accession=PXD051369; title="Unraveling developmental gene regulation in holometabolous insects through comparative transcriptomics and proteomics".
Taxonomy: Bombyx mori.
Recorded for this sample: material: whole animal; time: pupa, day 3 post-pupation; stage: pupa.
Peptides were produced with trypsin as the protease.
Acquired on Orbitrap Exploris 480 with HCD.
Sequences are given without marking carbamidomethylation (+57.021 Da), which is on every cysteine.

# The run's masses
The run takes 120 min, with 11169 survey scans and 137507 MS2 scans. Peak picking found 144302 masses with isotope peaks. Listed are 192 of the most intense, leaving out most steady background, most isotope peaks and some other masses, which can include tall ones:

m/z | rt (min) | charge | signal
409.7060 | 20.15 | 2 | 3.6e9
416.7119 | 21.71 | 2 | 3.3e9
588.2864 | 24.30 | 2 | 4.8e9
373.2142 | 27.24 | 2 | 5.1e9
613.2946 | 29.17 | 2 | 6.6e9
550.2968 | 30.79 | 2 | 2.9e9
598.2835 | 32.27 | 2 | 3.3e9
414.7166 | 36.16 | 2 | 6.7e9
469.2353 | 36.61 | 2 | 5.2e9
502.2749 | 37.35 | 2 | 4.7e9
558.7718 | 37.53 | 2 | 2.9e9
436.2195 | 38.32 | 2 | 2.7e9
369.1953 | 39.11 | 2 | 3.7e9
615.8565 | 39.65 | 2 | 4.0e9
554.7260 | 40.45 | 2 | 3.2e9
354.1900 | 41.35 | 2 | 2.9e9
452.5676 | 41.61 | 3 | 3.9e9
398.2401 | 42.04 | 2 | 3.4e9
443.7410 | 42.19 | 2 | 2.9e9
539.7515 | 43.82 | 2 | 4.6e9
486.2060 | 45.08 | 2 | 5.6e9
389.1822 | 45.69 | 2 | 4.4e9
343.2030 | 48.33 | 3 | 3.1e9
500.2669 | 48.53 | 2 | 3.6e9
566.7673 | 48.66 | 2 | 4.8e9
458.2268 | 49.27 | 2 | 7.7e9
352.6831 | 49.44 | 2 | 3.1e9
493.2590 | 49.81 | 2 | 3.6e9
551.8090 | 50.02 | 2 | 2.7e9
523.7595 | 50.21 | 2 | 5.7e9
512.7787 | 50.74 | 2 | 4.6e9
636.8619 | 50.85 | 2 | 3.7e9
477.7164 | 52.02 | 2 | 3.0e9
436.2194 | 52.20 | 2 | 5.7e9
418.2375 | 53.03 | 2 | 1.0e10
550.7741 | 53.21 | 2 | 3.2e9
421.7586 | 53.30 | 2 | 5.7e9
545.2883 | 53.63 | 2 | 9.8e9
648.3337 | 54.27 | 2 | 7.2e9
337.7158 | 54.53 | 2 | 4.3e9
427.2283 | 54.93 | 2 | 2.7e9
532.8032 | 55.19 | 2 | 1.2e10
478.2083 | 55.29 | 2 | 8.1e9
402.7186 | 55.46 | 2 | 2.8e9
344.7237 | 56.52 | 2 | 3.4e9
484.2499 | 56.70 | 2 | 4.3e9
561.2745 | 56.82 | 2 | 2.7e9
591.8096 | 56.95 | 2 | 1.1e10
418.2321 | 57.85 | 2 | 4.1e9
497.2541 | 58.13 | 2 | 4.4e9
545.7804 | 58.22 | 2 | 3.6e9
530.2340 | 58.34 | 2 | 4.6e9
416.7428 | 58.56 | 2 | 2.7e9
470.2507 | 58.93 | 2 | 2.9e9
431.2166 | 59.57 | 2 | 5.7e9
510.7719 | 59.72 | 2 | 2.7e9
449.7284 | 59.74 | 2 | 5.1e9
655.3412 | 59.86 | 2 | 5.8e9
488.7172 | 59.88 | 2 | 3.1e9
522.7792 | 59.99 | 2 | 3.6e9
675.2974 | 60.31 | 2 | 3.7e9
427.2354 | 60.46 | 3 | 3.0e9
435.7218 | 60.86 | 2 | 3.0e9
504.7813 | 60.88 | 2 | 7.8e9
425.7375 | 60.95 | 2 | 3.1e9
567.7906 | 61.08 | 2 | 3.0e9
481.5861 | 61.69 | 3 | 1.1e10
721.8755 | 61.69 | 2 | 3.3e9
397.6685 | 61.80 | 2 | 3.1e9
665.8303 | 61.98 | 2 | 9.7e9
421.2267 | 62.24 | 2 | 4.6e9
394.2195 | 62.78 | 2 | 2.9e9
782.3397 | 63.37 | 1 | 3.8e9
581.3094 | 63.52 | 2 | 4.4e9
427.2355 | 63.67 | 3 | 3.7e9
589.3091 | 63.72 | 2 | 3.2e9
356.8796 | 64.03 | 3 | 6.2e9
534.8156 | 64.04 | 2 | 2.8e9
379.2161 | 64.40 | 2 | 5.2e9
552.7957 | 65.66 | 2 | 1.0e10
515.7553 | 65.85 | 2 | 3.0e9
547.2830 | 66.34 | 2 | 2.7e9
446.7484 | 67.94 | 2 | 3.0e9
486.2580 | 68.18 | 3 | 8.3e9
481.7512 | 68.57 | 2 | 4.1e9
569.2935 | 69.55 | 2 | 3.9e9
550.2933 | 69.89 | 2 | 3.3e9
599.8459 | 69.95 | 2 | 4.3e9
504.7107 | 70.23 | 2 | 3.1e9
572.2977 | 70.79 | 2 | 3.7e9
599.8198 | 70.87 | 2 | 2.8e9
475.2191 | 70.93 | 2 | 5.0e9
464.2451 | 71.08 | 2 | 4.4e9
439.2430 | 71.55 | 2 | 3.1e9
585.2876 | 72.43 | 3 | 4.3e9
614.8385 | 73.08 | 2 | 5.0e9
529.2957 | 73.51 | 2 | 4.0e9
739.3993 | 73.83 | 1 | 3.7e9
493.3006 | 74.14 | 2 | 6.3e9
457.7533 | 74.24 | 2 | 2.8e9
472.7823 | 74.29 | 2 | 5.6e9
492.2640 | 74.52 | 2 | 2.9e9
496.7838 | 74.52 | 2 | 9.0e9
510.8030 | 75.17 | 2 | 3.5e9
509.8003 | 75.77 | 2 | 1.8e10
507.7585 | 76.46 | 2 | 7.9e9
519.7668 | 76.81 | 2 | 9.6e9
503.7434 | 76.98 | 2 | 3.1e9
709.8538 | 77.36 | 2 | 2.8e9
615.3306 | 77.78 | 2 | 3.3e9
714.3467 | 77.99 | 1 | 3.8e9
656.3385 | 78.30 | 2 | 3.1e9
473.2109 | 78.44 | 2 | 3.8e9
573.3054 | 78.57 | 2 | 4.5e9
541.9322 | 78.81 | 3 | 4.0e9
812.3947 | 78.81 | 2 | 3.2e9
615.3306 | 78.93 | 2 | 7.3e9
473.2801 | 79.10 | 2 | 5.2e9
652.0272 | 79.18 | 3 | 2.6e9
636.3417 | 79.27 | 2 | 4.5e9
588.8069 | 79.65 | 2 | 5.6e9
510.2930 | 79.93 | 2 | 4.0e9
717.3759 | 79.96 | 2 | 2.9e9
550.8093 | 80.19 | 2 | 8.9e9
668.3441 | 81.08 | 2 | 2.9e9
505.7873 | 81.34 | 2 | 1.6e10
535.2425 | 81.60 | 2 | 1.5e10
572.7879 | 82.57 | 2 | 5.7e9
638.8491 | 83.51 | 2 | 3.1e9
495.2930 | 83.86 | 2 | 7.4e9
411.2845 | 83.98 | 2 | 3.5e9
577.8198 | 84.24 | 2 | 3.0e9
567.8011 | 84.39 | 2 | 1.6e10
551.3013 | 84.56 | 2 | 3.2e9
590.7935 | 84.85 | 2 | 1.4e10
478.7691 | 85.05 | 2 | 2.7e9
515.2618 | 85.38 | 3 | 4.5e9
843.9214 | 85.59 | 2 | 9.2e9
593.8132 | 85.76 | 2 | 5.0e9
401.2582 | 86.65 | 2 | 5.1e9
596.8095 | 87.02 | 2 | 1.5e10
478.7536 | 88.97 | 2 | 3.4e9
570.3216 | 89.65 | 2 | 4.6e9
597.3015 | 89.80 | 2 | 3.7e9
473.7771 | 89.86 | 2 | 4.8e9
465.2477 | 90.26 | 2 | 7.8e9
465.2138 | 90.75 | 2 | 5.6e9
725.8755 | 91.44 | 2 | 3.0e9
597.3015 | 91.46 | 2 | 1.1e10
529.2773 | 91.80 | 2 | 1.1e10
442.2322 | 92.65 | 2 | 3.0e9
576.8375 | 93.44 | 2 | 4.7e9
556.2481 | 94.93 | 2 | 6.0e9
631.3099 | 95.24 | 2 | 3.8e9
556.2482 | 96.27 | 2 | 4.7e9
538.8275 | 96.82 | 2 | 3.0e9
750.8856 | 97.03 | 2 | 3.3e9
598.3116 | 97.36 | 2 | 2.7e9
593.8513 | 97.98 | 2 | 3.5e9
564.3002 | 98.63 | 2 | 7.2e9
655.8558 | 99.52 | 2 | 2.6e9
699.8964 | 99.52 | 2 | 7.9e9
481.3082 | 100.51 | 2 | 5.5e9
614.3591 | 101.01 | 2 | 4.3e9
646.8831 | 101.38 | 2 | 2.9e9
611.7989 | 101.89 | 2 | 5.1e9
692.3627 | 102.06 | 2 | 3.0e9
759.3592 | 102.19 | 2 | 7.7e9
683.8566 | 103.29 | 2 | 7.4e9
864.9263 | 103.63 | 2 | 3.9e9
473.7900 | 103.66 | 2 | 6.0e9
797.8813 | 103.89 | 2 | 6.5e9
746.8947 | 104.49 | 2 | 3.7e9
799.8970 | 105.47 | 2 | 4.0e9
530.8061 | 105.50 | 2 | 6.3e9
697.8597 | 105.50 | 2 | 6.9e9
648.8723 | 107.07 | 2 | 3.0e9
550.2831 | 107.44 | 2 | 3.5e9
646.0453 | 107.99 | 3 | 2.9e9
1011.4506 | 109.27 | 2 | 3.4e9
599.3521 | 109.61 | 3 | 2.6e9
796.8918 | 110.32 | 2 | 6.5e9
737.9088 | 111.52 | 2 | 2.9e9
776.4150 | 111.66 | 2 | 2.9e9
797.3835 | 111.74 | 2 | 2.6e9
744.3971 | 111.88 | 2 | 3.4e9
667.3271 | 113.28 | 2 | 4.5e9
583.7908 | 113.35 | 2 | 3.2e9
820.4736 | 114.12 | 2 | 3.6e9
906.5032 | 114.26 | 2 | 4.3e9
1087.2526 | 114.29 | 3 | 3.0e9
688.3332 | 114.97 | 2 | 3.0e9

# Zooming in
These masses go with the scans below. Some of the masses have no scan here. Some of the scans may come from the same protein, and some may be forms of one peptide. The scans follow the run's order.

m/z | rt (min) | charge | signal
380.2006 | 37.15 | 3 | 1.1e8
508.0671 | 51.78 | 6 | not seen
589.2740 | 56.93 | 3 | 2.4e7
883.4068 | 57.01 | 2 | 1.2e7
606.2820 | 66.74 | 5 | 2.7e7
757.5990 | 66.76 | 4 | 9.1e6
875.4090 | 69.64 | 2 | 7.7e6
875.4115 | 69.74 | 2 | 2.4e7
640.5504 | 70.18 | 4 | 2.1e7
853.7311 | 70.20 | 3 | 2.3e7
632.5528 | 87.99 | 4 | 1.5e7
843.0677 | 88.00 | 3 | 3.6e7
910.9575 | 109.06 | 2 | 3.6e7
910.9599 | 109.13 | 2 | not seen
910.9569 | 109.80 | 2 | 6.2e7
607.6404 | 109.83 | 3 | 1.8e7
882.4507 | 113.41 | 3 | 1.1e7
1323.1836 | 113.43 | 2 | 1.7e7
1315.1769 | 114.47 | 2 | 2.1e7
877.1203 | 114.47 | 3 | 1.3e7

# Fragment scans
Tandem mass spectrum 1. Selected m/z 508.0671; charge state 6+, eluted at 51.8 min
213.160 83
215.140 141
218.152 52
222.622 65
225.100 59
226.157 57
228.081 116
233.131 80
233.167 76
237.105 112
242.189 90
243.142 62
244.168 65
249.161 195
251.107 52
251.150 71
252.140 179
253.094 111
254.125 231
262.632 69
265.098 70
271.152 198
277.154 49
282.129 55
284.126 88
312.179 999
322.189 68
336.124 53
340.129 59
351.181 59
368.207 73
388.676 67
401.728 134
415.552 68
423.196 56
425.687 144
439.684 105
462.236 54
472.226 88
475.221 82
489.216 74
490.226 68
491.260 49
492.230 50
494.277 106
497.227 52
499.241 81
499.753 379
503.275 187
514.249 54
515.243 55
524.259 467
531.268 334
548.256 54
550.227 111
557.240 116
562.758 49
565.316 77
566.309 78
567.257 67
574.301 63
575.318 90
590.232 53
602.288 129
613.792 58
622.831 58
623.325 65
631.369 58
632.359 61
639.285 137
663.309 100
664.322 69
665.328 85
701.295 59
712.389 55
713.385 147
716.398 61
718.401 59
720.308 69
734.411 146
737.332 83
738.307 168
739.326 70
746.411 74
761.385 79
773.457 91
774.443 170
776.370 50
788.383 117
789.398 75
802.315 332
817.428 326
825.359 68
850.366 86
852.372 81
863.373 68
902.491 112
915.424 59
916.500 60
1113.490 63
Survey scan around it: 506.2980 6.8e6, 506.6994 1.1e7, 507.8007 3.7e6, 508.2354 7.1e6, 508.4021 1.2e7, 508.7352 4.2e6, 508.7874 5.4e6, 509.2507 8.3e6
Marked peaks:
- 312.179: y(2)
- 524.259: y(4)
- 262.632: y(4)++
- 639.285: y(5)
- 388.676: y(6)++
- 863.373: y(7)
- 557.240: y(9)++
- 271.152: b(2)
- 368.207: b(3)
- 531.268: b(4)
- 254.125: b(2)-NH3
- 351.181: b(3)-NH3
- 503.275: a(4)
- 423.196: int GDLH
Putative IDs: {"NRPYYGDLHNM(ox)GHVFISYSHDPDHR": "fairly high"}

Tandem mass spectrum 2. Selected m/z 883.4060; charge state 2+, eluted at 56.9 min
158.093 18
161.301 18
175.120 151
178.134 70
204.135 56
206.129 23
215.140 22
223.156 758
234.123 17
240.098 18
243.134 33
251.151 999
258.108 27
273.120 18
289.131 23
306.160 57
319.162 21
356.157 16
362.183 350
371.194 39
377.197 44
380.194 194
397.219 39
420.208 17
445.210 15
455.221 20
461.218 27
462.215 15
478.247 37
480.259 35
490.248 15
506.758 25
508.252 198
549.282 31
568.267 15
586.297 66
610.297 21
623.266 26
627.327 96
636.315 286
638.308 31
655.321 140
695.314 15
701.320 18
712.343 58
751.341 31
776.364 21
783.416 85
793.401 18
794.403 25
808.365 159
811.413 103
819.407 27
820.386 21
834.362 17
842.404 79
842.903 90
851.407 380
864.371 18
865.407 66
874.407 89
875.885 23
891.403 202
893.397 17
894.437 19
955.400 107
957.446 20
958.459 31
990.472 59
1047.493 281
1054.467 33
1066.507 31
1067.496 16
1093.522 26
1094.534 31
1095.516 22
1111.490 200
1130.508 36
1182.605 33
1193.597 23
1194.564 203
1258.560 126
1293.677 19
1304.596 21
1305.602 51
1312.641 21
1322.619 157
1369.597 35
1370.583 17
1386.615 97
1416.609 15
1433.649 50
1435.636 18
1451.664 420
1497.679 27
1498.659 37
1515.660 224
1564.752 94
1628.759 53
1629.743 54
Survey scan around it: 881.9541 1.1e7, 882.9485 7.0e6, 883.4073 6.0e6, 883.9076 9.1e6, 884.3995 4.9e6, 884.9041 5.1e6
Marked peaks:
- 175.120: y(1)
- 306.160: y(2)
- 377.197: y(3)
- 478.247: y(4)
- 549.282: y(5)
- 636.315: y(6)
- 751.341: y(7)
- 808.365: y(8)
- 955.400: y(9)
- 1054.467: y(10)
- 1111.490: y(11)
- 1258.560: y(12)
- 1386.615: y(13)
- 1515.660: y(14)
- 1628.759: y(15)
- 251.151: b(2)
- 380.194: b(3)
- 508.252: b(4)
- 655.321: b(5)
- 712.343: b(6)
- 811.413: b(7)
- 695.314: b(13)++
- 158.093: y(1)-NH3
- 289.131: y(2)-NH3
- 461.218: y(4)-NH3
- 891.403: y(9)-CH4SO
- 990.472: y(10)-CH4SO
- 1047.493: y(11)-CH4SO
- 1194.564: y(12)-CH4SO
- 1322.619: y(13)-CH4SO
- 1369.597: y(13)-NH3
- 1451.664: y(14)-CH4SO
- 1564.752: y(15)-CH4SO
- 362.183: b(3)-H2O
- 793.401: b(7)-H2O
- 223.156: a(2)
- 480.259: a(4)
- 627.327: a(5)
- 783.416: a(7)
- 851.407: prec-CH4SO++
- 874.407: prec-H2O++
- 215.140: int LE-CO
- 240.098: int EQ-H2O
- 243.134: int LE
- 258.108: int EQ
- 371.194: int LEQ
Putative IDs: {"HLEQFGVM(ox)GDSATAMR": "high"}

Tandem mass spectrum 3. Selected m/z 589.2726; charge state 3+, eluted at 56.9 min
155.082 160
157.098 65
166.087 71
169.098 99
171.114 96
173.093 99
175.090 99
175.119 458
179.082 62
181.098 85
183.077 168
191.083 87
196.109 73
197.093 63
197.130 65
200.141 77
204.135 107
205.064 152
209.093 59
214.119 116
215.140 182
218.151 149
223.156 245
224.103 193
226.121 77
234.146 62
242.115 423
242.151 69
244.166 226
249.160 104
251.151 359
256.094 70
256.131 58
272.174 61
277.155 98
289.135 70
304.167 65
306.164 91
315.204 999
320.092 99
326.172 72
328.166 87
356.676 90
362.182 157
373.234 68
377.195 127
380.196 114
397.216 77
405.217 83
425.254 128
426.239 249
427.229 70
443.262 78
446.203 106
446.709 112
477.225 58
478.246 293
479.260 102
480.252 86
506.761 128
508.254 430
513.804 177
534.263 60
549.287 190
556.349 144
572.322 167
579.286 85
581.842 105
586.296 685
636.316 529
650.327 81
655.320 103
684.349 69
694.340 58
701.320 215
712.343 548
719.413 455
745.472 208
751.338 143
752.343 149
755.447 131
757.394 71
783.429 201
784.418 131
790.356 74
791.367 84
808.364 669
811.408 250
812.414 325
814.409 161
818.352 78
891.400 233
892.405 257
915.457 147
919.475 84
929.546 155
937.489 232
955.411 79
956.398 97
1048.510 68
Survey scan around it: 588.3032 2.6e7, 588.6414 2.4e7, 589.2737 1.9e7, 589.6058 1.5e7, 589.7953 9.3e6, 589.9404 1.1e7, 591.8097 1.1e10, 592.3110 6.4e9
Same neutral mass as scan 2, at another charge and at about the same time. Shared peaks include scan 2's y(2), y(3), y(4), y(5), y(6), y(7), y(8) and y(9).
Marked peaks:
- 175.119: y(1)
- 306.164: y(2)
- 377.195: y(3)
- 478.246: y(4)
- 549.287: y(5)
- 636.316: y(6)
- 751.338: y(7)
- 808.364: y(8)
- 955.411: y(9)
- 251.151: b(2)
- 380.196: b(3)
- 508.254: b(4)
- 655.320: b(5)
- 328.166: b(5)++
- 712.343: b(6)
- 356.676: b(6)++
- 811.408: b(7)
- 289.135: y(2)-NH3
- 790.356: y(8)-H2O
- 891.400: y(9)-CH4SO
- 362.182: b(3)-H2O
- 694.340: b(6)-H2O
- 223.156: a(2)
- 684.349: a(6)
- 304.167: int FGV
- 320.092: int M(ox)GD
- 892.405: y(9)-CH4SO isotope
Putative IDs: {"HLEQFGVM(ox)GDSATAMR": "high"}

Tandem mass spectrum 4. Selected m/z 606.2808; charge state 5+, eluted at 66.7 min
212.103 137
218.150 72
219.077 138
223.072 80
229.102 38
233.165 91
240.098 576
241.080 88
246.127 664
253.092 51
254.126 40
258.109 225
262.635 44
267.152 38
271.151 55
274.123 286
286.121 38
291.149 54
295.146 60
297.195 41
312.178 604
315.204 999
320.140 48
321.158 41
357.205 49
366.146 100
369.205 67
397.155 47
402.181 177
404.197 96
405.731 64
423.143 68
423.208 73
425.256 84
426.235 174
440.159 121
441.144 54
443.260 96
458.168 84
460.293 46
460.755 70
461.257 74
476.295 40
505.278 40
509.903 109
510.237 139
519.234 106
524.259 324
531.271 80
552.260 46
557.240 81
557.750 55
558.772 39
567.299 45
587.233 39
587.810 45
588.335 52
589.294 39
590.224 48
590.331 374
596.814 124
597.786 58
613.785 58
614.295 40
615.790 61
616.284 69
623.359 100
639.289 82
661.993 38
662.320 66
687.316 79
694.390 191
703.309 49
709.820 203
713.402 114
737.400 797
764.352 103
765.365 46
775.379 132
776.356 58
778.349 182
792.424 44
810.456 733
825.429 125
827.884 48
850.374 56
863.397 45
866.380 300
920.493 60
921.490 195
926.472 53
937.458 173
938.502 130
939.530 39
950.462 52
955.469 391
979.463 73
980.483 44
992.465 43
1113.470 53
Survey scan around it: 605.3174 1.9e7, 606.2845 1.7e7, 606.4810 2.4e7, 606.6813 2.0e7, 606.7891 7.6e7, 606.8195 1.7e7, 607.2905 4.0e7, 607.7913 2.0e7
Against scan 1, the neutral mass is about 15.99 Da lighter. Recurring here: scan 1's b(2), b(4), y(2), y(4), y(4)++, y(5) and y(9)++.
Marked peaks:
- 312.178: y(2)
- 524.259: y(4)
- 262.635: y(4)++
- 639.289: y(5)
- 776.356: y(6)
- 1113.470: y(9)
- 557.240: y(9)++
- 613.785: y(10)++
- 687.316: y(11)++
- 271.151: b(2)
- 531.271: b(4)
- 866.380: b(7)
- 979.463: b(8)
- 558.772: b(9)++
- 615.790: b(10)++
- 709.820: b(12)++
- 778.349: b(13)++
- 519.234: b(13)+++
- 827.884: b(14)++
- 552.260: b(14)+++
- 295.146: y(2)-NH3
- 254.126: b(2)-NH3
- 992.465: b(17)-H2O++
Putative IDs: {"NRPYYGDLHNMGHVFISYSHDPDHR": "high"}

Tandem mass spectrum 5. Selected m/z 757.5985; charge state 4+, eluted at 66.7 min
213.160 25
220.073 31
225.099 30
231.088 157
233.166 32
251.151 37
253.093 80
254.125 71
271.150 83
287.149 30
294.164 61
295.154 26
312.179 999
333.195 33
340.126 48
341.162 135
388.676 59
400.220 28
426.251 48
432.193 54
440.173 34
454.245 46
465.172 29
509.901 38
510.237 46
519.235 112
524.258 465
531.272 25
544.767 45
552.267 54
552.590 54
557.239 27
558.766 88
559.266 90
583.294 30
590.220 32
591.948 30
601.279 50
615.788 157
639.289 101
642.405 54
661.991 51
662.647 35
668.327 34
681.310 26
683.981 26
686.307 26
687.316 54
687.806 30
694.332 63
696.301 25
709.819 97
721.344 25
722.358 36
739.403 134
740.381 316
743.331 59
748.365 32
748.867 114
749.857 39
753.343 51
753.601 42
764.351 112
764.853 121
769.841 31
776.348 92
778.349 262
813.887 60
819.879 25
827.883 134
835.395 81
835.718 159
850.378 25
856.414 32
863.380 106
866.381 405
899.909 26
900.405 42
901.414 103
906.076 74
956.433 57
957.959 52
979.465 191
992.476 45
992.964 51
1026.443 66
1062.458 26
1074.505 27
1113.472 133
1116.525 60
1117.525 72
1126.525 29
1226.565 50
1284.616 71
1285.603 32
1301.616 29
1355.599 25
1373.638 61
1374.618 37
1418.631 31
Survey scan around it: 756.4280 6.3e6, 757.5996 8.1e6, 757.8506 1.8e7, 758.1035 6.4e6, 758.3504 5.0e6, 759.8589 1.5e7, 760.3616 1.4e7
The same neutral mass as scan 4, in a different charge state and at about the same time. Recurring here: that scan's b(14)++, y(2), y(4), y(5), y(6), y(9), y(9)++ and y(11)++.
Marked peaks:
- 312.179: y(2)
- 524.258: y(4)
- 639.289: y(5)
- 776.348: y(6)
- 388.676: y(6)++
- 863.380: y(7)
- 432.193: y(7)++
- 1026.443: y(8)
- 1113.472: y(9)
- 557.239: y(9)++
- 1226.565: y(10)
- 1373.638: y(11)
- 687.316: y(11)++
- 956.433: y(16)++
- 721.344: y(18)+++
- 271.150: b(2)
- 531.272: b(4)
- 694.332: b(5)
- 866.381: b(7)
- 979.465: b(8)
- 1116.525: b(9)
- 558.766: b(9)++
- 615.788: b(10)++
- 681.310: b(11)++
- 1418.631: b(12)
- 709.819: b(12)++
- 778.349: b(13)++
- 519.235: b(13)+++
- 827.883: b(14)++
- 901.414: b(15)++
- 601.279: b(15)+++
- 957.959: b(16)++
- 1126.525: b(19)++
- 906.076: b(23)+++
- 295.154: y(2)-NH3
- 254.125: b(2)-NH3
- 769.841: b(13)-NH3++
- 992.476: b(17)-H2O++
- 992.964: b(17)-NH3++
- 1074.505: b(18)-NH3++
- 1117.525: b(19)-H2O++
- 753.343: prec-NH3++++
- 225.099: int SH
- 251.151: int LH
- 253.093: int HD
- 340.126: int SHD
- 440.173: int HNMG
- 465.172: int HDPD
- 559.266: b(9)++ isotope
- 753.601: prec-NH3++++ isotope
Putative IDs: {"NRPYYGDLHNMGHVFISYSHDPDHR": "high"}

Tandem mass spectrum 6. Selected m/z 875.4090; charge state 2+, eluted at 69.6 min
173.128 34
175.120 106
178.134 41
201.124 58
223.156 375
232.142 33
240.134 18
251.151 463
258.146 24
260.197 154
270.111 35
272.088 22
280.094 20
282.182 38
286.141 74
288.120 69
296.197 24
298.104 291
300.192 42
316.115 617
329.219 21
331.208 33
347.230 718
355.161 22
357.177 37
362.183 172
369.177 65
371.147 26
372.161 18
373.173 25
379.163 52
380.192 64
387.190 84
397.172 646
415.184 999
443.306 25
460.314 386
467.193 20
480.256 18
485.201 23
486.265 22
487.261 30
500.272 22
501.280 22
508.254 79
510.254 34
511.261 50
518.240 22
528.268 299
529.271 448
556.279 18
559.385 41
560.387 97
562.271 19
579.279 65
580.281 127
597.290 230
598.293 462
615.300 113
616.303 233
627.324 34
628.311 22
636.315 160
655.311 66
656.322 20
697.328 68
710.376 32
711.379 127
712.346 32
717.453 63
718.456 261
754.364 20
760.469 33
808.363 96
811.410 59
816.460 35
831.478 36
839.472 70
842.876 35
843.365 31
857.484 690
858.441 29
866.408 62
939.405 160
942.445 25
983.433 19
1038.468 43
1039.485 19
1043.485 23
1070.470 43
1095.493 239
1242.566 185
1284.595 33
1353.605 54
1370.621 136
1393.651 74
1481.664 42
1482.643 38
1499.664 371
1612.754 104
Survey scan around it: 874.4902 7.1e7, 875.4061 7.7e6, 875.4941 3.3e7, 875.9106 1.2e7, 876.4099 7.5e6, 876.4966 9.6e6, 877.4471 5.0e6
Compared with scan 3, the neutral mass is about 15.99 Da lighter. Shared peaks include that scan's b(2), b(3), b(4), b(6), b(7), y(1), y(6) and y(8). Shifted by that mass: that scan's y(9) to 939.405.
Marked peaks:
- 175.120: y(1)
- 636.315: y(6)
- 808.363: y(8)
- 939.405: y(9)
- 1038.468: y(10)
- 1095.493: y(11)
- 1242.566: y(12)
- 1370.621: y(13)
- 1499.664: y(14)
- 1612.754: y(15)
- 251.151: b(2)
- 380.192: b(3)
- 508.254: b(4)
- 712.346: b(6)
- 811.410: b(7)
- 942.445: b(8)
- 1353.605: y(13)-NH3
- 1481.664: y(14)-H2O
- 1482.643: y(14)-NH3
- 362.183: b(3)-H2O
- 223.156: a(2)
- 480.256: a(4)
- 866.408: prec-H2O++
Putative IDs: {"HLEQFGVMGDSATAMR": "high"}

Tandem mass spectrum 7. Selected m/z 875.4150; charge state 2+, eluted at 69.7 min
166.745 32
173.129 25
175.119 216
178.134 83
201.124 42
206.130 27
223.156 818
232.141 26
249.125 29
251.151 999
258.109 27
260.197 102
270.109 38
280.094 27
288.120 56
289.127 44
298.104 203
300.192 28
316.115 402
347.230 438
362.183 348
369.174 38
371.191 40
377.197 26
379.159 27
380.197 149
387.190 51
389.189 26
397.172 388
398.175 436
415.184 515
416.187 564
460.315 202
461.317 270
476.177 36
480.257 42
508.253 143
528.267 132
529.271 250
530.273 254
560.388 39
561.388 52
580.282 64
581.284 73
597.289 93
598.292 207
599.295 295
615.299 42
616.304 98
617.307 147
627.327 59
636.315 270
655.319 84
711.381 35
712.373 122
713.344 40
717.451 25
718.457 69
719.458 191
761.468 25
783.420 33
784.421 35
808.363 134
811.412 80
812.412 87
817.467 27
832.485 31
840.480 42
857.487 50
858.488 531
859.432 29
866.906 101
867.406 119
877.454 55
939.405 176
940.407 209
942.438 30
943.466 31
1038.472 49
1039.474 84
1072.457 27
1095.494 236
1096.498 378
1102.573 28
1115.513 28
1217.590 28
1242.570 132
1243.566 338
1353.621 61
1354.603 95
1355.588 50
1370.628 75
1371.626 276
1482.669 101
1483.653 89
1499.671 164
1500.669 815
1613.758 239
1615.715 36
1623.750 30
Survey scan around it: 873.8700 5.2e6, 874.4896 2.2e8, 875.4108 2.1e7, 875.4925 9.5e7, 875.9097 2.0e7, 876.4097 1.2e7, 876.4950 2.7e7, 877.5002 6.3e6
The same precursor as scan 6 and at about the same time. The peaks in common include scan 6's y(6), y(8), y(9), y(10), y(11), y(12), y(13) and y(14).
Marked peaks:
- 175.119: y(1)
- 377.197: y(3)
- 636.315: y(6)
- 808.363: y(8)
- 939.405: y(9)
- 1038.472: y(10)
- 1095.494: y(11)
- 1242.570: y(12)
- 1370.628: y(13)
- 1499.671: y(14)
- 251.151: b(2)
- 380.197: b(3)
- 508.253: b(4)
- 655.319: b(5)
- 811.412: b(7)
- 362.183: b(3)-H2O
- 1096.498: b(10)-H2O
- 223.156: a(2)
- 480.257: a(4)
- 627.327: a(5)
- 783.420: a(7)
- 371.191: int LEQ
- 940.407: y(9) isotope
Putative IDs: {"HLEQFGVMGDSATAMR": "fairly high"}

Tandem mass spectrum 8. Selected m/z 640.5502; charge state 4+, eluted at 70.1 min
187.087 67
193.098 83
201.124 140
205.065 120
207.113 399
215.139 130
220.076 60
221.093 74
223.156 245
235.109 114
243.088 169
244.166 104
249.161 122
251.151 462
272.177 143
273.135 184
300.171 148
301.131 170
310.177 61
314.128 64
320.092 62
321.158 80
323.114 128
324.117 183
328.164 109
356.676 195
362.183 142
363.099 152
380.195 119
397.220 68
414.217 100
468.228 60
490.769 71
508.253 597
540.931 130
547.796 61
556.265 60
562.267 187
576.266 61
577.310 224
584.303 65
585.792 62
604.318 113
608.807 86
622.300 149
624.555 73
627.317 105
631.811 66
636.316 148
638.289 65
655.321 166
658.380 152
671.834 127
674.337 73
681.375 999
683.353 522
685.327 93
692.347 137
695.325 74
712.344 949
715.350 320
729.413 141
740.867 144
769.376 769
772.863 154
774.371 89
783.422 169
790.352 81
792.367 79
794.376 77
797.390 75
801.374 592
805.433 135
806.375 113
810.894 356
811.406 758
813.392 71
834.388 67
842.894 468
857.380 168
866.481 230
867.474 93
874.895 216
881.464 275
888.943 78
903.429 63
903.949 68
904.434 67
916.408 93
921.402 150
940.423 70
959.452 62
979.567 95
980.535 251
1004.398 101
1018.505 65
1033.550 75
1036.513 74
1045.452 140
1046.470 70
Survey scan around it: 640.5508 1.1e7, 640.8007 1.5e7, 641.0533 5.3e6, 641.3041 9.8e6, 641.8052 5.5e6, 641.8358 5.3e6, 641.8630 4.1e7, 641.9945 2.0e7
Against scan 2, this peptide measures about 793.37 Da heavier. The peaks in common include scan 2's b(2), b(3), b(4), b(5), b(6) and b(7).
Marked peaks:
- 681.375: y(5)
- 585.792: y(9)++
- 636.316: y(10)++
- 671.834: y(11)++
- 715.350: y(12)++
- 772.863: y(13)++
- 801.374: y(14)++
- 874.895: y(15)++
- 251.151: b(2)
- 380.195: b(3)
- 508.253: b(4)
- 655.321: b(5)
- 328.164: b(5)++
- 712.344: b(6)
- 356.676: b(6)++
- 811.406: b(7)
- 321.158: y(2)-NH3
- 468.228: y(3)-NH3
- 604.318: y(10)-CH4SO++
- 683.353: y(12)-CH4SO++
- 740.867: y(13)-CH4SO++
- 769.376: y(14)-CH4SO++
- 792.367: y(14)-H2O++
- 842.894: y(15)-CH4SO++
- 362.183: b(3)-H2O
- 638.289: b(5)-NH3
- 223.156: a(2)
- 783.422: a(7)
- 624.555: prec-CH4SO++++
- 205.065: int M(ox)G
- 320.092: int M(ox)GD
Putative IDs: {"HLEQFGVM(ox)GDSATAM(ox)RDPVFYR": "high"}

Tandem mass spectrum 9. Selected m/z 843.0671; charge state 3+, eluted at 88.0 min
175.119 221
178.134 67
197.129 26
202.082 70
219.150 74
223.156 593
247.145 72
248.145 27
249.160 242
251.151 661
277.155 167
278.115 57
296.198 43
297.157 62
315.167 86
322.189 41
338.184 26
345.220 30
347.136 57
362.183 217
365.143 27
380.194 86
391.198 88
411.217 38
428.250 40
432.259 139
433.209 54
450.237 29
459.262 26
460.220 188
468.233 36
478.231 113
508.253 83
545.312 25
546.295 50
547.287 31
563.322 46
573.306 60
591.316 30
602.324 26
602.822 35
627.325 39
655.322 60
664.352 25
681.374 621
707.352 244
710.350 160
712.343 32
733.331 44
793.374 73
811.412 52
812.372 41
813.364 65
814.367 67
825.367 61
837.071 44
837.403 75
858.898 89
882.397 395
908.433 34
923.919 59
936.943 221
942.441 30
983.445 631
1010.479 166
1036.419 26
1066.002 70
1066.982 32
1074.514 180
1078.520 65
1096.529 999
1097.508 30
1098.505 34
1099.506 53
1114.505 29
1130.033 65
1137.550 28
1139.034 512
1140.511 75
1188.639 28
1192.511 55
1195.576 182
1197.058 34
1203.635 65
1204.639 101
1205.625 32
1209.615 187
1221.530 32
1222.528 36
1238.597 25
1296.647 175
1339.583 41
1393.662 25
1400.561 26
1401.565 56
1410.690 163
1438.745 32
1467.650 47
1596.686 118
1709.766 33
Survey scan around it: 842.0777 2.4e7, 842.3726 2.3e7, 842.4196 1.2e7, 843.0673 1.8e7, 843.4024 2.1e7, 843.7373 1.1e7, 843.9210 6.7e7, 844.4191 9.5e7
Relative to scan 8, the neutral mass is about 31.99 Da lighter. The peaks in common include that scan's b(2), b(3), b(4), b(5), b(6), b(7) and y(5). Moved by the same mass, divided by the ion's charge: scan 8's y(15)++ to 858.898.
Marked peaks:
- 175.119: y(1)
- 338.184: y(2)
- 681.374: y(5)
- 707.352: y(12)++
- 793.374: y(14)++
- 858.898: y(15)++
- 908.433: y(16)++
- 936.943: y(17)++
- 1010.479: y(18)++
- 1074.514: y(19)++
- 1139.034: y(20)++
- 1195.576: y(21)++
- 251.151: b(2)
- 380.194: b(3)
- 508.253: b(4)
- 655.322: b(5)
- 712.343: b(6)
- 811.412: b(7)
- 1114.505: b(10)
- 923.919: b(17)++
- 664.352: y(5)-NH3
- 1137.550: y(9)-NH3
- 1238.597: y(10)-NH3
- 1066.002: y(19)-NH3++
- 1130.033: y(20)-H2O++
- 362.183: b(3)-H2O
- 223.156: a(2)
- 627.325: a(5)
- 837.071: prec-H2O+++
- 197.129: int PV
- 219.150: int VF-CO
- 247.145: int VF
- 837.403: prec-H2O+++ isotope
Putative IDs: {"HLEQFGVMGDSATAMRDPVFYR": "high"}
Likely co-fragmented peptide: LYNSILTGDYDSAVR/2 at m/z 843.92, with b(2) 277.155, b(3) 391.198, y(4) 432.259, b(4) 478.231, y(5) 547.287, b(5) 591.316, y(6) 710.350, y(8) 882.397, y(9) 983.445, y(10) 1096.529, y(11) 1209.615, y(12) 1296.647, y(13) 1410.690

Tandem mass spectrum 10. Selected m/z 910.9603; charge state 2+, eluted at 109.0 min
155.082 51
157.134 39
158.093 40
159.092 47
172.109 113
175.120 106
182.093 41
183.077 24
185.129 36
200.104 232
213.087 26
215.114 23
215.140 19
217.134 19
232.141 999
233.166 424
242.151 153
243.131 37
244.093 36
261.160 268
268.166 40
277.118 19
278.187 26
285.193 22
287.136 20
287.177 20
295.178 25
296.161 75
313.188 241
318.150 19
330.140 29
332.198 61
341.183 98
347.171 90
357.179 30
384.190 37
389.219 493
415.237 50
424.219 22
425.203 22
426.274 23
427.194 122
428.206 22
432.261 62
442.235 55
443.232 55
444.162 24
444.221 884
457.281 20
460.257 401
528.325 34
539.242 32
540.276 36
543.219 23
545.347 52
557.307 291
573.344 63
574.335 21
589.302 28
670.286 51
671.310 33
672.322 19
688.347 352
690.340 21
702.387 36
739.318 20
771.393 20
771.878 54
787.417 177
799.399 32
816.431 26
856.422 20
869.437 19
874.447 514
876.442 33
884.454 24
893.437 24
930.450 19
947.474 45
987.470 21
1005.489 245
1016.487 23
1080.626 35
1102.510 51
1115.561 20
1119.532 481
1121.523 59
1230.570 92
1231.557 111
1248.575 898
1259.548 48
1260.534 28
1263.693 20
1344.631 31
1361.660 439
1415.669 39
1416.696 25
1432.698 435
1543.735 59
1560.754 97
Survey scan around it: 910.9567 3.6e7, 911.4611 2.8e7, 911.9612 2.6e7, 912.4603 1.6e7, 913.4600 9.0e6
Marked peaks:
- 175.120: y(1)
- 232.141: y(2)
- 347.171: y(3)
- 444.221: y(4)
- 557.307: y(5)
- 688.347: y(6)
- 787.417: y(7)
- 874.447: y(8)
- 1005.489: y(9)
- 1119.532: y(10)
- 1248.575: y(11)
- 1361.660: y(12)
- 1432.698: y(13)
- 1560.754: y(14)
- 261.160: b(2)
- 389.219: b(3)
- 460.257: b(4)
- 573.344: b(5)
- 702.387: b(6)
- 816.431: b(7)
- 947.474: b(8)
- 158.093: y(1)-NH3
- 215.114: y(2)-NH3
- 330.140: y(3)-NH3
- 427.194: y(4)-NH3
- 540.276: y(5)-NH3
- 987.470: y(9)-H2O
- 1102.510: y(10)-NH3
- 1230.570: y(11)-H2O
- 1231.557: y(11)-NH3
- 1344.631: y(12)-NH3
- 672.322: y(12)-H2O++
- 1415.669: y(13)-NH3
- 1543.735: y(14)-NH3
- 771.878: y(14)-H2O++
- 443.232: b(4)-NH3
- 799.399: b(7)-NH3
- 930.450: b(8)-NH3
- 1016.487: b(9)-H2O
- 1115.561: b(10)-H2O
- 233.166: a(2)
- 432.261: a(4)
- 545.347: a(5)
- 157.134: int AI-CO
- 172.109: int QA-CO
- 185.129: int AI
- 200.104: int QA
- 213.087: int PN(deam)
- 242.151: int LQ
- 244.093: int EN
- 313.188: int LQA
- 318.150: int MSV
- 357.179: int IEN
- 426.274: int LQAI
Putative IDs: {"FLQAIENMSVMLPN(deam)GR": "high"}

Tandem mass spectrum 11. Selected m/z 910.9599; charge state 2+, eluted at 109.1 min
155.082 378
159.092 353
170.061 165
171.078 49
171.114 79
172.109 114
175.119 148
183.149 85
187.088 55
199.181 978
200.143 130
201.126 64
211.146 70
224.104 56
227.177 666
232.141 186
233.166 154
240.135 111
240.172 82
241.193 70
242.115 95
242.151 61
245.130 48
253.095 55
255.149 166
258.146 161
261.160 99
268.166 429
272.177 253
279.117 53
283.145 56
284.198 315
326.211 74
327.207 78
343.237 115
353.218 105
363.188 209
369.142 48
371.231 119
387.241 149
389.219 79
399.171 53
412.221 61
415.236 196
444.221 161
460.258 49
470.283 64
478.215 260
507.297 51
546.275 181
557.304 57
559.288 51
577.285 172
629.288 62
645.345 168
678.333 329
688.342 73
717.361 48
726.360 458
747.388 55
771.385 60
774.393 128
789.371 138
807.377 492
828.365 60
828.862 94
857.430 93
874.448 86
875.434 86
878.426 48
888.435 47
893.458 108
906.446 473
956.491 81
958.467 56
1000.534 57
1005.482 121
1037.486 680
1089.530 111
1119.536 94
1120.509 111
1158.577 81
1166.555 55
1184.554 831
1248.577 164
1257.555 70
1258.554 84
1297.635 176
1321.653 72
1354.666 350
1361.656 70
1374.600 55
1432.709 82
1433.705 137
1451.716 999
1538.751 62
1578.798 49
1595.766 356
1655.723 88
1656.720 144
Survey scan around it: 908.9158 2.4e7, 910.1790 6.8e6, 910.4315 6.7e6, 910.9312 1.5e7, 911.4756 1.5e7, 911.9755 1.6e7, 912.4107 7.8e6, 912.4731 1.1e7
Same precursor as scan 10 and at about the same time. Shared peaks include that scan's y(5), y(6), y(8), y(9), y(10), y(11), y(12) and y(13).
Marked peaks:
- 175.119: y(1)
- 232.141: y(2)
- 444.221: y(4)
- 557.304: y(5)
- 688.342: y(6)
- 874.448: y(8)
- 1005.482: y(9)
- 1119.536: y(10)
- 1248.577: y(11)
- 1361.656: y(12)
- 1432.709: y(13)
- 261.160: b(2)
- 389.219: b(3)
- 460.258: b(4)
- 857.430: y(8)-NH3
- 233.166: a(2)
- 1433.705: y(13) isotope
Putative IDs: {"FLQAIENMSVMLPN(deam)GR": "fairly high"}

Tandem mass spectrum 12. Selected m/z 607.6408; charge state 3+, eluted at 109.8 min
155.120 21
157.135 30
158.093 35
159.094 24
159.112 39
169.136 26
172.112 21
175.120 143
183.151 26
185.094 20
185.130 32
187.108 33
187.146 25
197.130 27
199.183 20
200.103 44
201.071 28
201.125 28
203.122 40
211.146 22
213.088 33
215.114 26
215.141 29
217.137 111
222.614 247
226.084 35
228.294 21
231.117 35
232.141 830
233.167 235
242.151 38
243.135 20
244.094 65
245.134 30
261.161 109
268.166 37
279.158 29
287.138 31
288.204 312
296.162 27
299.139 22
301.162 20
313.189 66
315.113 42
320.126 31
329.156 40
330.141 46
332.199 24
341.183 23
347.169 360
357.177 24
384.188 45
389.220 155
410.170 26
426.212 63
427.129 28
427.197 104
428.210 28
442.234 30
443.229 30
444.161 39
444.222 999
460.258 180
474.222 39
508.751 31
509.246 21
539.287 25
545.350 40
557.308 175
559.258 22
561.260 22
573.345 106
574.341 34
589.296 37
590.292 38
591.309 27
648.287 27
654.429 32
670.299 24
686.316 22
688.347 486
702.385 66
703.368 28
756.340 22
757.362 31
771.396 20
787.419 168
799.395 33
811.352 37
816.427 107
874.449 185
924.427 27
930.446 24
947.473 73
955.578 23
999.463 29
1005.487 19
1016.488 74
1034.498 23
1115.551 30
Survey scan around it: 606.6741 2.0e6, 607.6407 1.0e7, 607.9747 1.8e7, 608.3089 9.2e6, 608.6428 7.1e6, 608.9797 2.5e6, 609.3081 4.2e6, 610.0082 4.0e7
The same neutral mass as scan 11, at another charge. Shared peaks include that scan's b(4), y(1), y(2), y(4), y(5), y(6), y(8) and y(9).
Marked peaks:
- 175.120: y(1)
- 232.141: y(2)
- 347.169: y(3)
- 444.222: y(4)
- 222.614: y(4)++
- 557.308: y(5)
- 279.158: y(5)++
- 688.347: y(6)
- 787.419: y(7)
- 874.449: y(8)
- 1005.487: y(9)
- 261.161: b(2)
- 389.220: b(3)
- 460.258: b(4)
- 573.345: b(5)
- 702.385: b(6)
- 816.427: b(7)
- 947.473: b(8)
- 1034.498: b(9)
- 158.093: y(1)-NH3
- 215.114: y(2)-NH3
- 329.156: y(3)-H2O
- 330.141: y(3)-NH3
- 426.212: y(4)-H2O
- 427.197: y(4)-NH3
- 443.229: b(4)-NH3
- 799.395: b(7)-NH3
- 930.446: b(8)-NH3
- 1016.488: b(9)-H2O
- 1115.551: b(10)-H2O
- 233.167: a(2)
- 545.350: a(5)
- 157.135: int AI-CO
- 159.112: int SV-CO
- 183.151: int LP-CO
- 185.094: int PN(deam)-CO
- 185.130: int AI
- 187.108: int SV
- 200.103: int QA
- 203.122: int VM-CO
- 211.146: int LP
- 213.088: int PN(deam)
- 215.141: int IE-CO
- 217.137: int ML-CO
- 226.084: int EN-H2O
- 231.117: int VM
- 242.151: int LQ
- 243.135: int IE
- 244.094: int EN
- 245.134: int ML
- 313.189: int LQA
- 357.177: int IEN
- 442.234: int QAIE
Putative IDs: {"FLQAIENMSVMLPN(deam)GR": "high"}

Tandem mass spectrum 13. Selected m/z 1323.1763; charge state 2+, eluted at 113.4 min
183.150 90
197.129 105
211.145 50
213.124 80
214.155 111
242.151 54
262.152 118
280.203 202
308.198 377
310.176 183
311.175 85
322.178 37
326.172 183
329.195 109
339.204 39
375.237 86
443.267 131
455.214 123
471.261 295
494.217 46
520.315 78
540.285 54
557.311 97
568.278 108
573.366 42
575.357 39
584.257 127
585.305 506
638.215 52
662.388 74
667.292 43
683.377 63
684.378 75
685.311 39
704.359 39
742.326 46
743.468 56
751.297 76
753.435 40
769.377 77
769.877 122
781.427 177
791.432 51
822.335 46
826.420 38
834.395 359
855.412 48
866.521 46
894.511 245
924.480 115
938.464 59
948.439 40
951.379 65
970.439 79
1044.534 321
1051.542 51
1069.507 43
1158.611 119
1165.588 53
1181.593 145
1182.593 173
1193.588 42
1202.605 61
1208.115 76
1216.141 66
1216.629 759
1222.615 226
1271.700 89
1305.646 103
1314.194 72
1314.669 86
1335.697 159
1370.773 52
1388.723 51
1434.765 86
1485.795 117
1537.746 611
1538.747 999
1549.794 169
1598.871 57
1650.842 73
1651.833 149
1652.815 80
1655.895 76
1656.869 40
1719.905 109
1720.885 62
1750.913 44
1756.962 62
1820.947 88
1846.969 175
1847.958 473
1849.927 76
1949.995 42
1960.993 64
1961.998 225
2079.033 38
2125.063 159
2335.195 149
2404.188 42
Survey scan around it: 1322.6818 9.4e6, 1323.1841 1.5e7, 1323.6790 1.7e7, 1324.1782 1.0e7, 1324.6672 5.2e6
Marked peaks:
- 262.152: y(2)
- 375.237: y(3)
- 575.357: y(5)
- 662.388: y(6)
- 791.432: y(7)
- 938.464: y(8)
- 1051.542: y(9)
- 1165.588: y(10)
- 1222.615: y(11)
- 1335.697: y(12)
- 1434.765: y(13)
- 1549.794: y(14)
- 1719.905: y(16)
- 1820.947: y(17)
- 1949.995: y(18)
- 2079.033: y(19)
- 2404.188: y(22)
- 1202.605: y(22)++
- 242.151: b(2)
- 339.204: b(3)
- 1158.611: y(11)-CH4SO
- 1271.700: y(12)-CH4SO
- 1370.773: y(13)-CH4SO
- 1485.795: y(14)-CH4SO
- 1598.871: y(15)-CH4SO
- 1655.895: y(16)-CH4SO
- 322.178: b(3)-NH3
- 214.155: a(2)
- 1314.669: prec-NH3++
Putative IDs: {"QLPLDEETGIDVLGNLM(ox)ESSIISR": "high"}

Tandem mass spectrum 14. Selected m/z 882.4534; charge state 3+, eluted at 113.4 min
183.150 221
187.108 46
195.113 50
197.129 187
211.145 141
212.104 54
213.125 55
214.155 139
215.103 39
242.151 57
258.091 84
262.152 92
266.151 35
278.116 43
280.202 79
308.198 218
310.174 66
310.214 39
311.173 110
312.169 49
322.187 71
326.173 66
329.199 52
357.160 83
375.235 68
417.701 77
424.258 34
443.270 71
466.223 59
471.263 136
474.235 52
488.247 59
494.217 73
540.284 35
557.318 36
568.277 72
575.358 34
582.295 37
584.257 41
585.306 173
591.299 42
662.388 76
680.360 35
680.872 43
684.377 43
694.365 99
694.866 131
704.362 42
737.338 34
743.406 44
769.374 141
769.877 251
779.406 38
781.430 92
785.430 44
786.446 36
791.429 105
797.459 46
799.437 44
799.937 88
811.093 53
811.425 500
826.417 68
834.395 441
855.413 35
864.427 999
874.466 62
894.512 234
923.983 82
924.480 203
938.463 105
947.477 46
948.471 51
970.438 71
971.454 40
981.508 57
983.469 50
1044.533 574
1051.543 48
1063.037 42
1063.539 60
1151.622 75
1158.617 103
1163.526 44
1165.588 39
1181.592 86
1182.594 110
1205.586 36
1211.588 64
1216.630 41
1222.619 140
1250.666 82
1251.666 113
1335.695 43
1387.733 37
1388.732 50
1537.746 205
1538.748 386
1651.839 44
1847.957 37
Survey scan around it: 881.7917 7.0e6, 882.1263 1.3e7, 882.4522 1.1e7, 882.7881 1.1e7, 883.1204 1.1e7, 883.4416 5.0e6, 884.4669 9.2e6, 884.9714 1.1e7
Same neutral mass as scan 13, in a different charge state and at about the same time. Shared peaks include scan 13's y(5), y(6), y(7), y(8), y(9), y(10), y(11) and y(12).
Marked peaks:
- 262.152: y(2)
- 375.235: y(3)
- 575.358: y(5)
- 662.388: y(6)
- 791.429: y(7)
- 938.463: y(8)
- 1051.543: y(9)
- 1165.588: y(10)
- 1222.619: y(11)
- 1335.695: y(12)
- 242.151: b(2)
- 983.469: b(9)
- 1211.588: b(11)
- 874.466: y(8)-CH4SO
- 1158.617: y(11)-CH4SO
- 1205.586: y(11)-NH3
- 214.155: a(2)
Putative IDs: {"QLPLDEETGIDVLGNLM(ox)ESSIISR": "fairly high"}

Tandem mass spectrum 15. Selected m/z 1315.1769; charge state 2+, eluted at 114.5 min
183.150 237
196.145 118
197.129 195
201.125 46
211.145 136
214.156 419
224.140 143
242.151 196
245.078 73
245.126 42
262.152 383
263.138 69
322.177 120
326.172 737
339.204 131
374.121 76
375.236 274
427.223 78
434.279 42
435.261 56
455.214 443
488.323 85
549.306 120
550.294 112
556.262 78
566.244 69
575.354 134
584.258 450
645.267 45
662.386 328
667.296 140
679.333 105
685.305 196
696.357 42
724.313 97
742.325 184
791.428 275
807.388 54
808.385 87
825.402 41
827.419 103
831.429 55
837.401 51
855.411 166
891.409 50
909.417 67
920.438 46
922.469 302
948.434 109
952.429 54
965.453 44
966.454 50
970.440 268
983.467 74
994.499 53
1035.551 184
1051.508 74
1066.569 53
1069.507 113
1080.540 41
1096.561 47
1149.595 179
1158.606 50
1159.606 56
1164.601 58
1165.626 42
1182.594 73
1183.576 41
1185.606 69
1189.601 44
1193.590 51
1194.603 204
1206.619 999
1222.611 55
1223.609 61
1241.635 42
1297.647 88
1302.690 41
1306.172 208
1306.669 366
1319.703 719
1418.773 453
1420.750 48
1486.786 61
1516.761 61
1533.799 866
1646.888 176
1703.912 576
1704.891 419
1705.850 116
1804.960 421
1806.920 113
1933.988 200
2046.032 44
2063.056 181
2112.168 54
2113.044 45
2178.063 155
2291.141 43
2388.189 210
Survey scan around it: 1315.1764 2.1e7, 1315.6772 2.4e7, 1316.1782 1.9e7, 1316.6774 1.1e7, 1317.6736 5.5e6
Against scan 13, this peptide measures about 16.00 Da lighter. The peaks in common include scan 13's b(2), b(3), y(2), y(3), y(5), y(6) and y(7). Shifted by that mass: that scan's y(8) to 922.469, y(9) to 1035.551, y(10) to 1149.595, y(11) to 1206.619, y(12) to 1319.703.
Marked peaks:
- 262.152: y(2)
- 375.236: y(3)
- 488.323: y(4)
- 575.354: y(5)
- 662.386: y(6)
- 791.428: y(7)
- 922.469: y(8)
- 1035.551: y(9)
- 1149.595: y(10)
- 1206.619: y(11)
- 1319.703: y(12)
- 1418.773: y(13)
- 1533.799: y(14)
- 1646.888: y(15)
- 1703.912: y(16)
- 1804.960: y(17)
- 1933.988: y(18)
- 2063.056: y(19)
- 2178.063: y(20)
- 2291.141: y(21)
- 2388.189: y(22)
- 1194.603: y(22)++
- 242.151: b(2)
- 339.204: b(3)
- 696.357: b(6)
- 825.402: b(7)
- 983.467: b(9)
- 1096.561: b(10)
- 245.126: y(2)-NH3
- 1189.601: y(11)-NH3
- 1302.690: y(12)-NH3
- 1516.761: y(14)-NH3
- 2046.032: y(19)-NH3
- 1080.540: y(20)-H2O++
- 1185.606: y(22)-H2O++
- 224.140: b(2)-H2O
- 322.177: b(3)-NH3
- 434.279: b(4)-H2O
- 435.261: b(4)-NH3
- 549.306: b(5)-H2O
- 550.294: b(5)-NH3
- 679.333: b(6)-NH3
- 807.388: b(7)-H2O
- 909.417: b(8)-NH3
- 965.453: b(9)-H2O
- 966.454: b(9)-NH3
- 214.156: a(2)
- 1306.172: prec-H2O++
- 1306.669: prec-NH3++
- 183.150: int LP-CO
- 201.125: int SI
- 211.145: int LP
- 245.078: int DE
- 326.172: int PLD
- 374.121: int DEE
- 455.214: int PLDE
- 584.258: int PLDEE
- 685.305: int PLDEET
Putative IDs: {"QLPLDEETGIDVLGNLMESSIISR": "high"}

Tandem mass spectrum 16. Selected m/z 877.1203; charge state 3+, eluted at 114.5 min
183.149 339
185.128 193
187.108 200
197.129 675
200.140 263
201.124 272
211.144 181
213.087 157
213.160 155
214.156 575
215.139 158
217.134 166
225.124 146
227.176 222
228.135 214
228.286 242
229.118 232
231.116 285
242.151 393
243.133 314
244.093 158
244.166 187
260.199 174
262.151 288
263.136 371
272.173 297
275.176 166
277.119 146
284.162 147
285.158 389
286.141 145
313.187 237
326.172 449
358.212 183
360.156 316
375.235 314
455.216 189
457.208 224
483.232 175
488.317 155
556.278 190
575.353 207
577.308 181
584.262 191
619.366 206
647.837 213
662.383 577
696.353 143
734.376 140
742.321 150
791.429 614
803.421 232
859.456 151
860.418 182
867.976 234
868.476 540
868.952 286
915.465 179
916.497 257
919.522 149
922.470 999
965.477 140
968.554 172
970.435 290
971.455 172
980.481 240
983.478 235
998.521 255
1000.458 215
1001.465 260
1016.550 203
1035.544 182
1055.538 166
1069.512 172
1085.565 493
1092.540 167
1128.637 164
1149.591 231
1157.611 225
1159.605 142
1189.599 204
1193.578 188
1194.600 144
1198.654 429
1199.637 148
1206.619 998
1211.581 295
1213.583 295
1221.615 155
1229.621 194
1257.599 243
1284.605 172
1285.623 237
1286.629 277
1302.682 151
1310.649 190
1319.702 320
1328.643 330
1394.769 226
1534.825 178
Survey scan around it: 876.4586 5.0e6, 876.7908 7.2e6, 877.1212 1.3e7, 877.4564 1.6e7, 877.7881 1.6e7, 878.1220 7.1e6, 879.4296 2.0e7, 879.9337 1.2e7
The same neutral mass as scan 15, in a different charge state and at about the same time. Recurring here: scan 15's y(6), y(7), y(8), y(9), y(10), y(11), y(12) and y(22)++.
Marked peaks:
- 262.151: y(2)
- 375.235: y(3)
- 488.317: y(4)
- 575.353: y(5)
- 662.383: y(6)
- 791.429: y(7)
- 922.470: y(8)
- 1035.544: y(9)
- 1149.591: y(10)
- 1206.619: y(11)
- 1319.702: y(12)
- 1194.600: y(22)++
- 242.151: b(2)
- 696.353: b(6)
- 983.478: b(9)
- 1211.581: b(11)
- 1310.649: b(12)
- 358.212: y(3)-NH3
- 1189.599: y(11)-NH3
- 1302.682: y(12)-NH3
- 225.124: b(2)-NH3
- 1193.578: b(11)-H2O
- 214.156: a(2)
- 285.158: int LGN
- 286.141: int GID
- 326.172: int PLD
- 455.216: int PLDE
Putative IDs: {"QLPLDEETGIDVLGNLMESSIISR": "fairly high"}

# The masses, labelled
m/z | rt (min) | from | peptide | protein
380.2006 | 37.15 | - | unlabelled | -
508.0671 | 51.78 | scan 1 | NRPYYGDLHNM(ox)GHVFISYSHDPDHR | Phenoloxidase subunit 1 (Q27451)
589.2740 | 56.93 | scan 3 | HLEQFGVM(ox)GDSATAMR | Phenoloxidase subunit 1 (Q27451)
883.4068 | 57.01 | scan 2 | HLEQFGVM(ox)GDSATAMR | Phenoloxidase subunit 1 (Q27451)
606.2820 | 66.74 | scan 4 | NRPYYGDLHNMGHVFISYSHDPDHR | Phenoloxidase subunit 1 (Q27451)
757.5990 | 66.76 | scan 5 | NRPYYGDLHNMGHVFISYSHDPDHR | Phenoloxidase subunit 1 (Q27451)
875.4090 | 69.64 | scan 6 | HLEQFGVMGDSATAMR | Phenoloxidase subunit 1 (Q27451)
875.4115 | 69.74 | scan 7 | HLEQFGVMGDSATAMR | Phenoloxidase subunit 1 (Q27451)
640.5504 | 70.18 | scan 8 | HLEQFGVM(ox)GDSATAM(ox)RDPVFYR | Phenoloxidase subunit 1 (Q27451)
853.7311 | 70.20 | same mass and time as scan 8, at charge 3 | HLEQFGVM(ox)GDSATAM(ox)RDPVFYR | Phenoloxidase subunit 1 (Q27451)
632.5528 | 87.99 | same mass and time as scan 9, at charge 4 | HLEQFGVMGDSATAMRDPVFYR | Phenoloxidase subunit 1 (Q27451)
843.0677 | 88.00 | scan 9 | HLEQFGVMGDSATAMRDPVFYR | Phenoloxidase subunit 1 (Q27451)
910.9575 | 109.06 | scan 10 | FLQAIENMSVMLPN(deam)GR | Phenoloxidase subunit 1 (Q27451)
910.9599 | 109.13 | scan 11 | FLQAIENMSVMLPN(deam)GR | Phenoloxidase subunit 1 (Q27451)
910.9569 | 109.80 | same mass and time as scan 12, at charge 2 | FLQAIENMSVMLPN(deam)GR | Phenoloxidase subunit 1 (Q27451)
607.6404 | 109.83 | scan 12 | FLQAIENMSVMLPN(deam)GR | Phenoloxidase subunit 1 (Q27451)
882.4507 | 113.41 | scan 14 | QLPLDEETGIDVLGNLM(ox)ESSIISR | Phenoloxidase subunit 1 (Q27451)
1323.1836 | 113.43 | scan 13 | QLPLDEETGIDVLGNLM(ox)ESSIISR | Phenoloxidase subunit 1 (Q27451)
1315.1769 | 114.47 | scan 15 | QLPLDEETGIDVLGNLMESSIISR | Phenoloxidase subunit 1 (Q27451)
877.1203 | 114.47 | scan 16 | QLPLDEETGIDVLGNLMESSIISR | Phenoloxidase subunit 1 (Q27451)

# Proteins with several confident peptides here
- Scans 1, 2, 3, 4, 5, 6, 7, 8, 9, 10, 11, 12, 13, 14, 15 and 16: 5 peptides of Phenoloxidase subunit 1 (Q27451). These scans cover residues 318-404 of its 685 residues.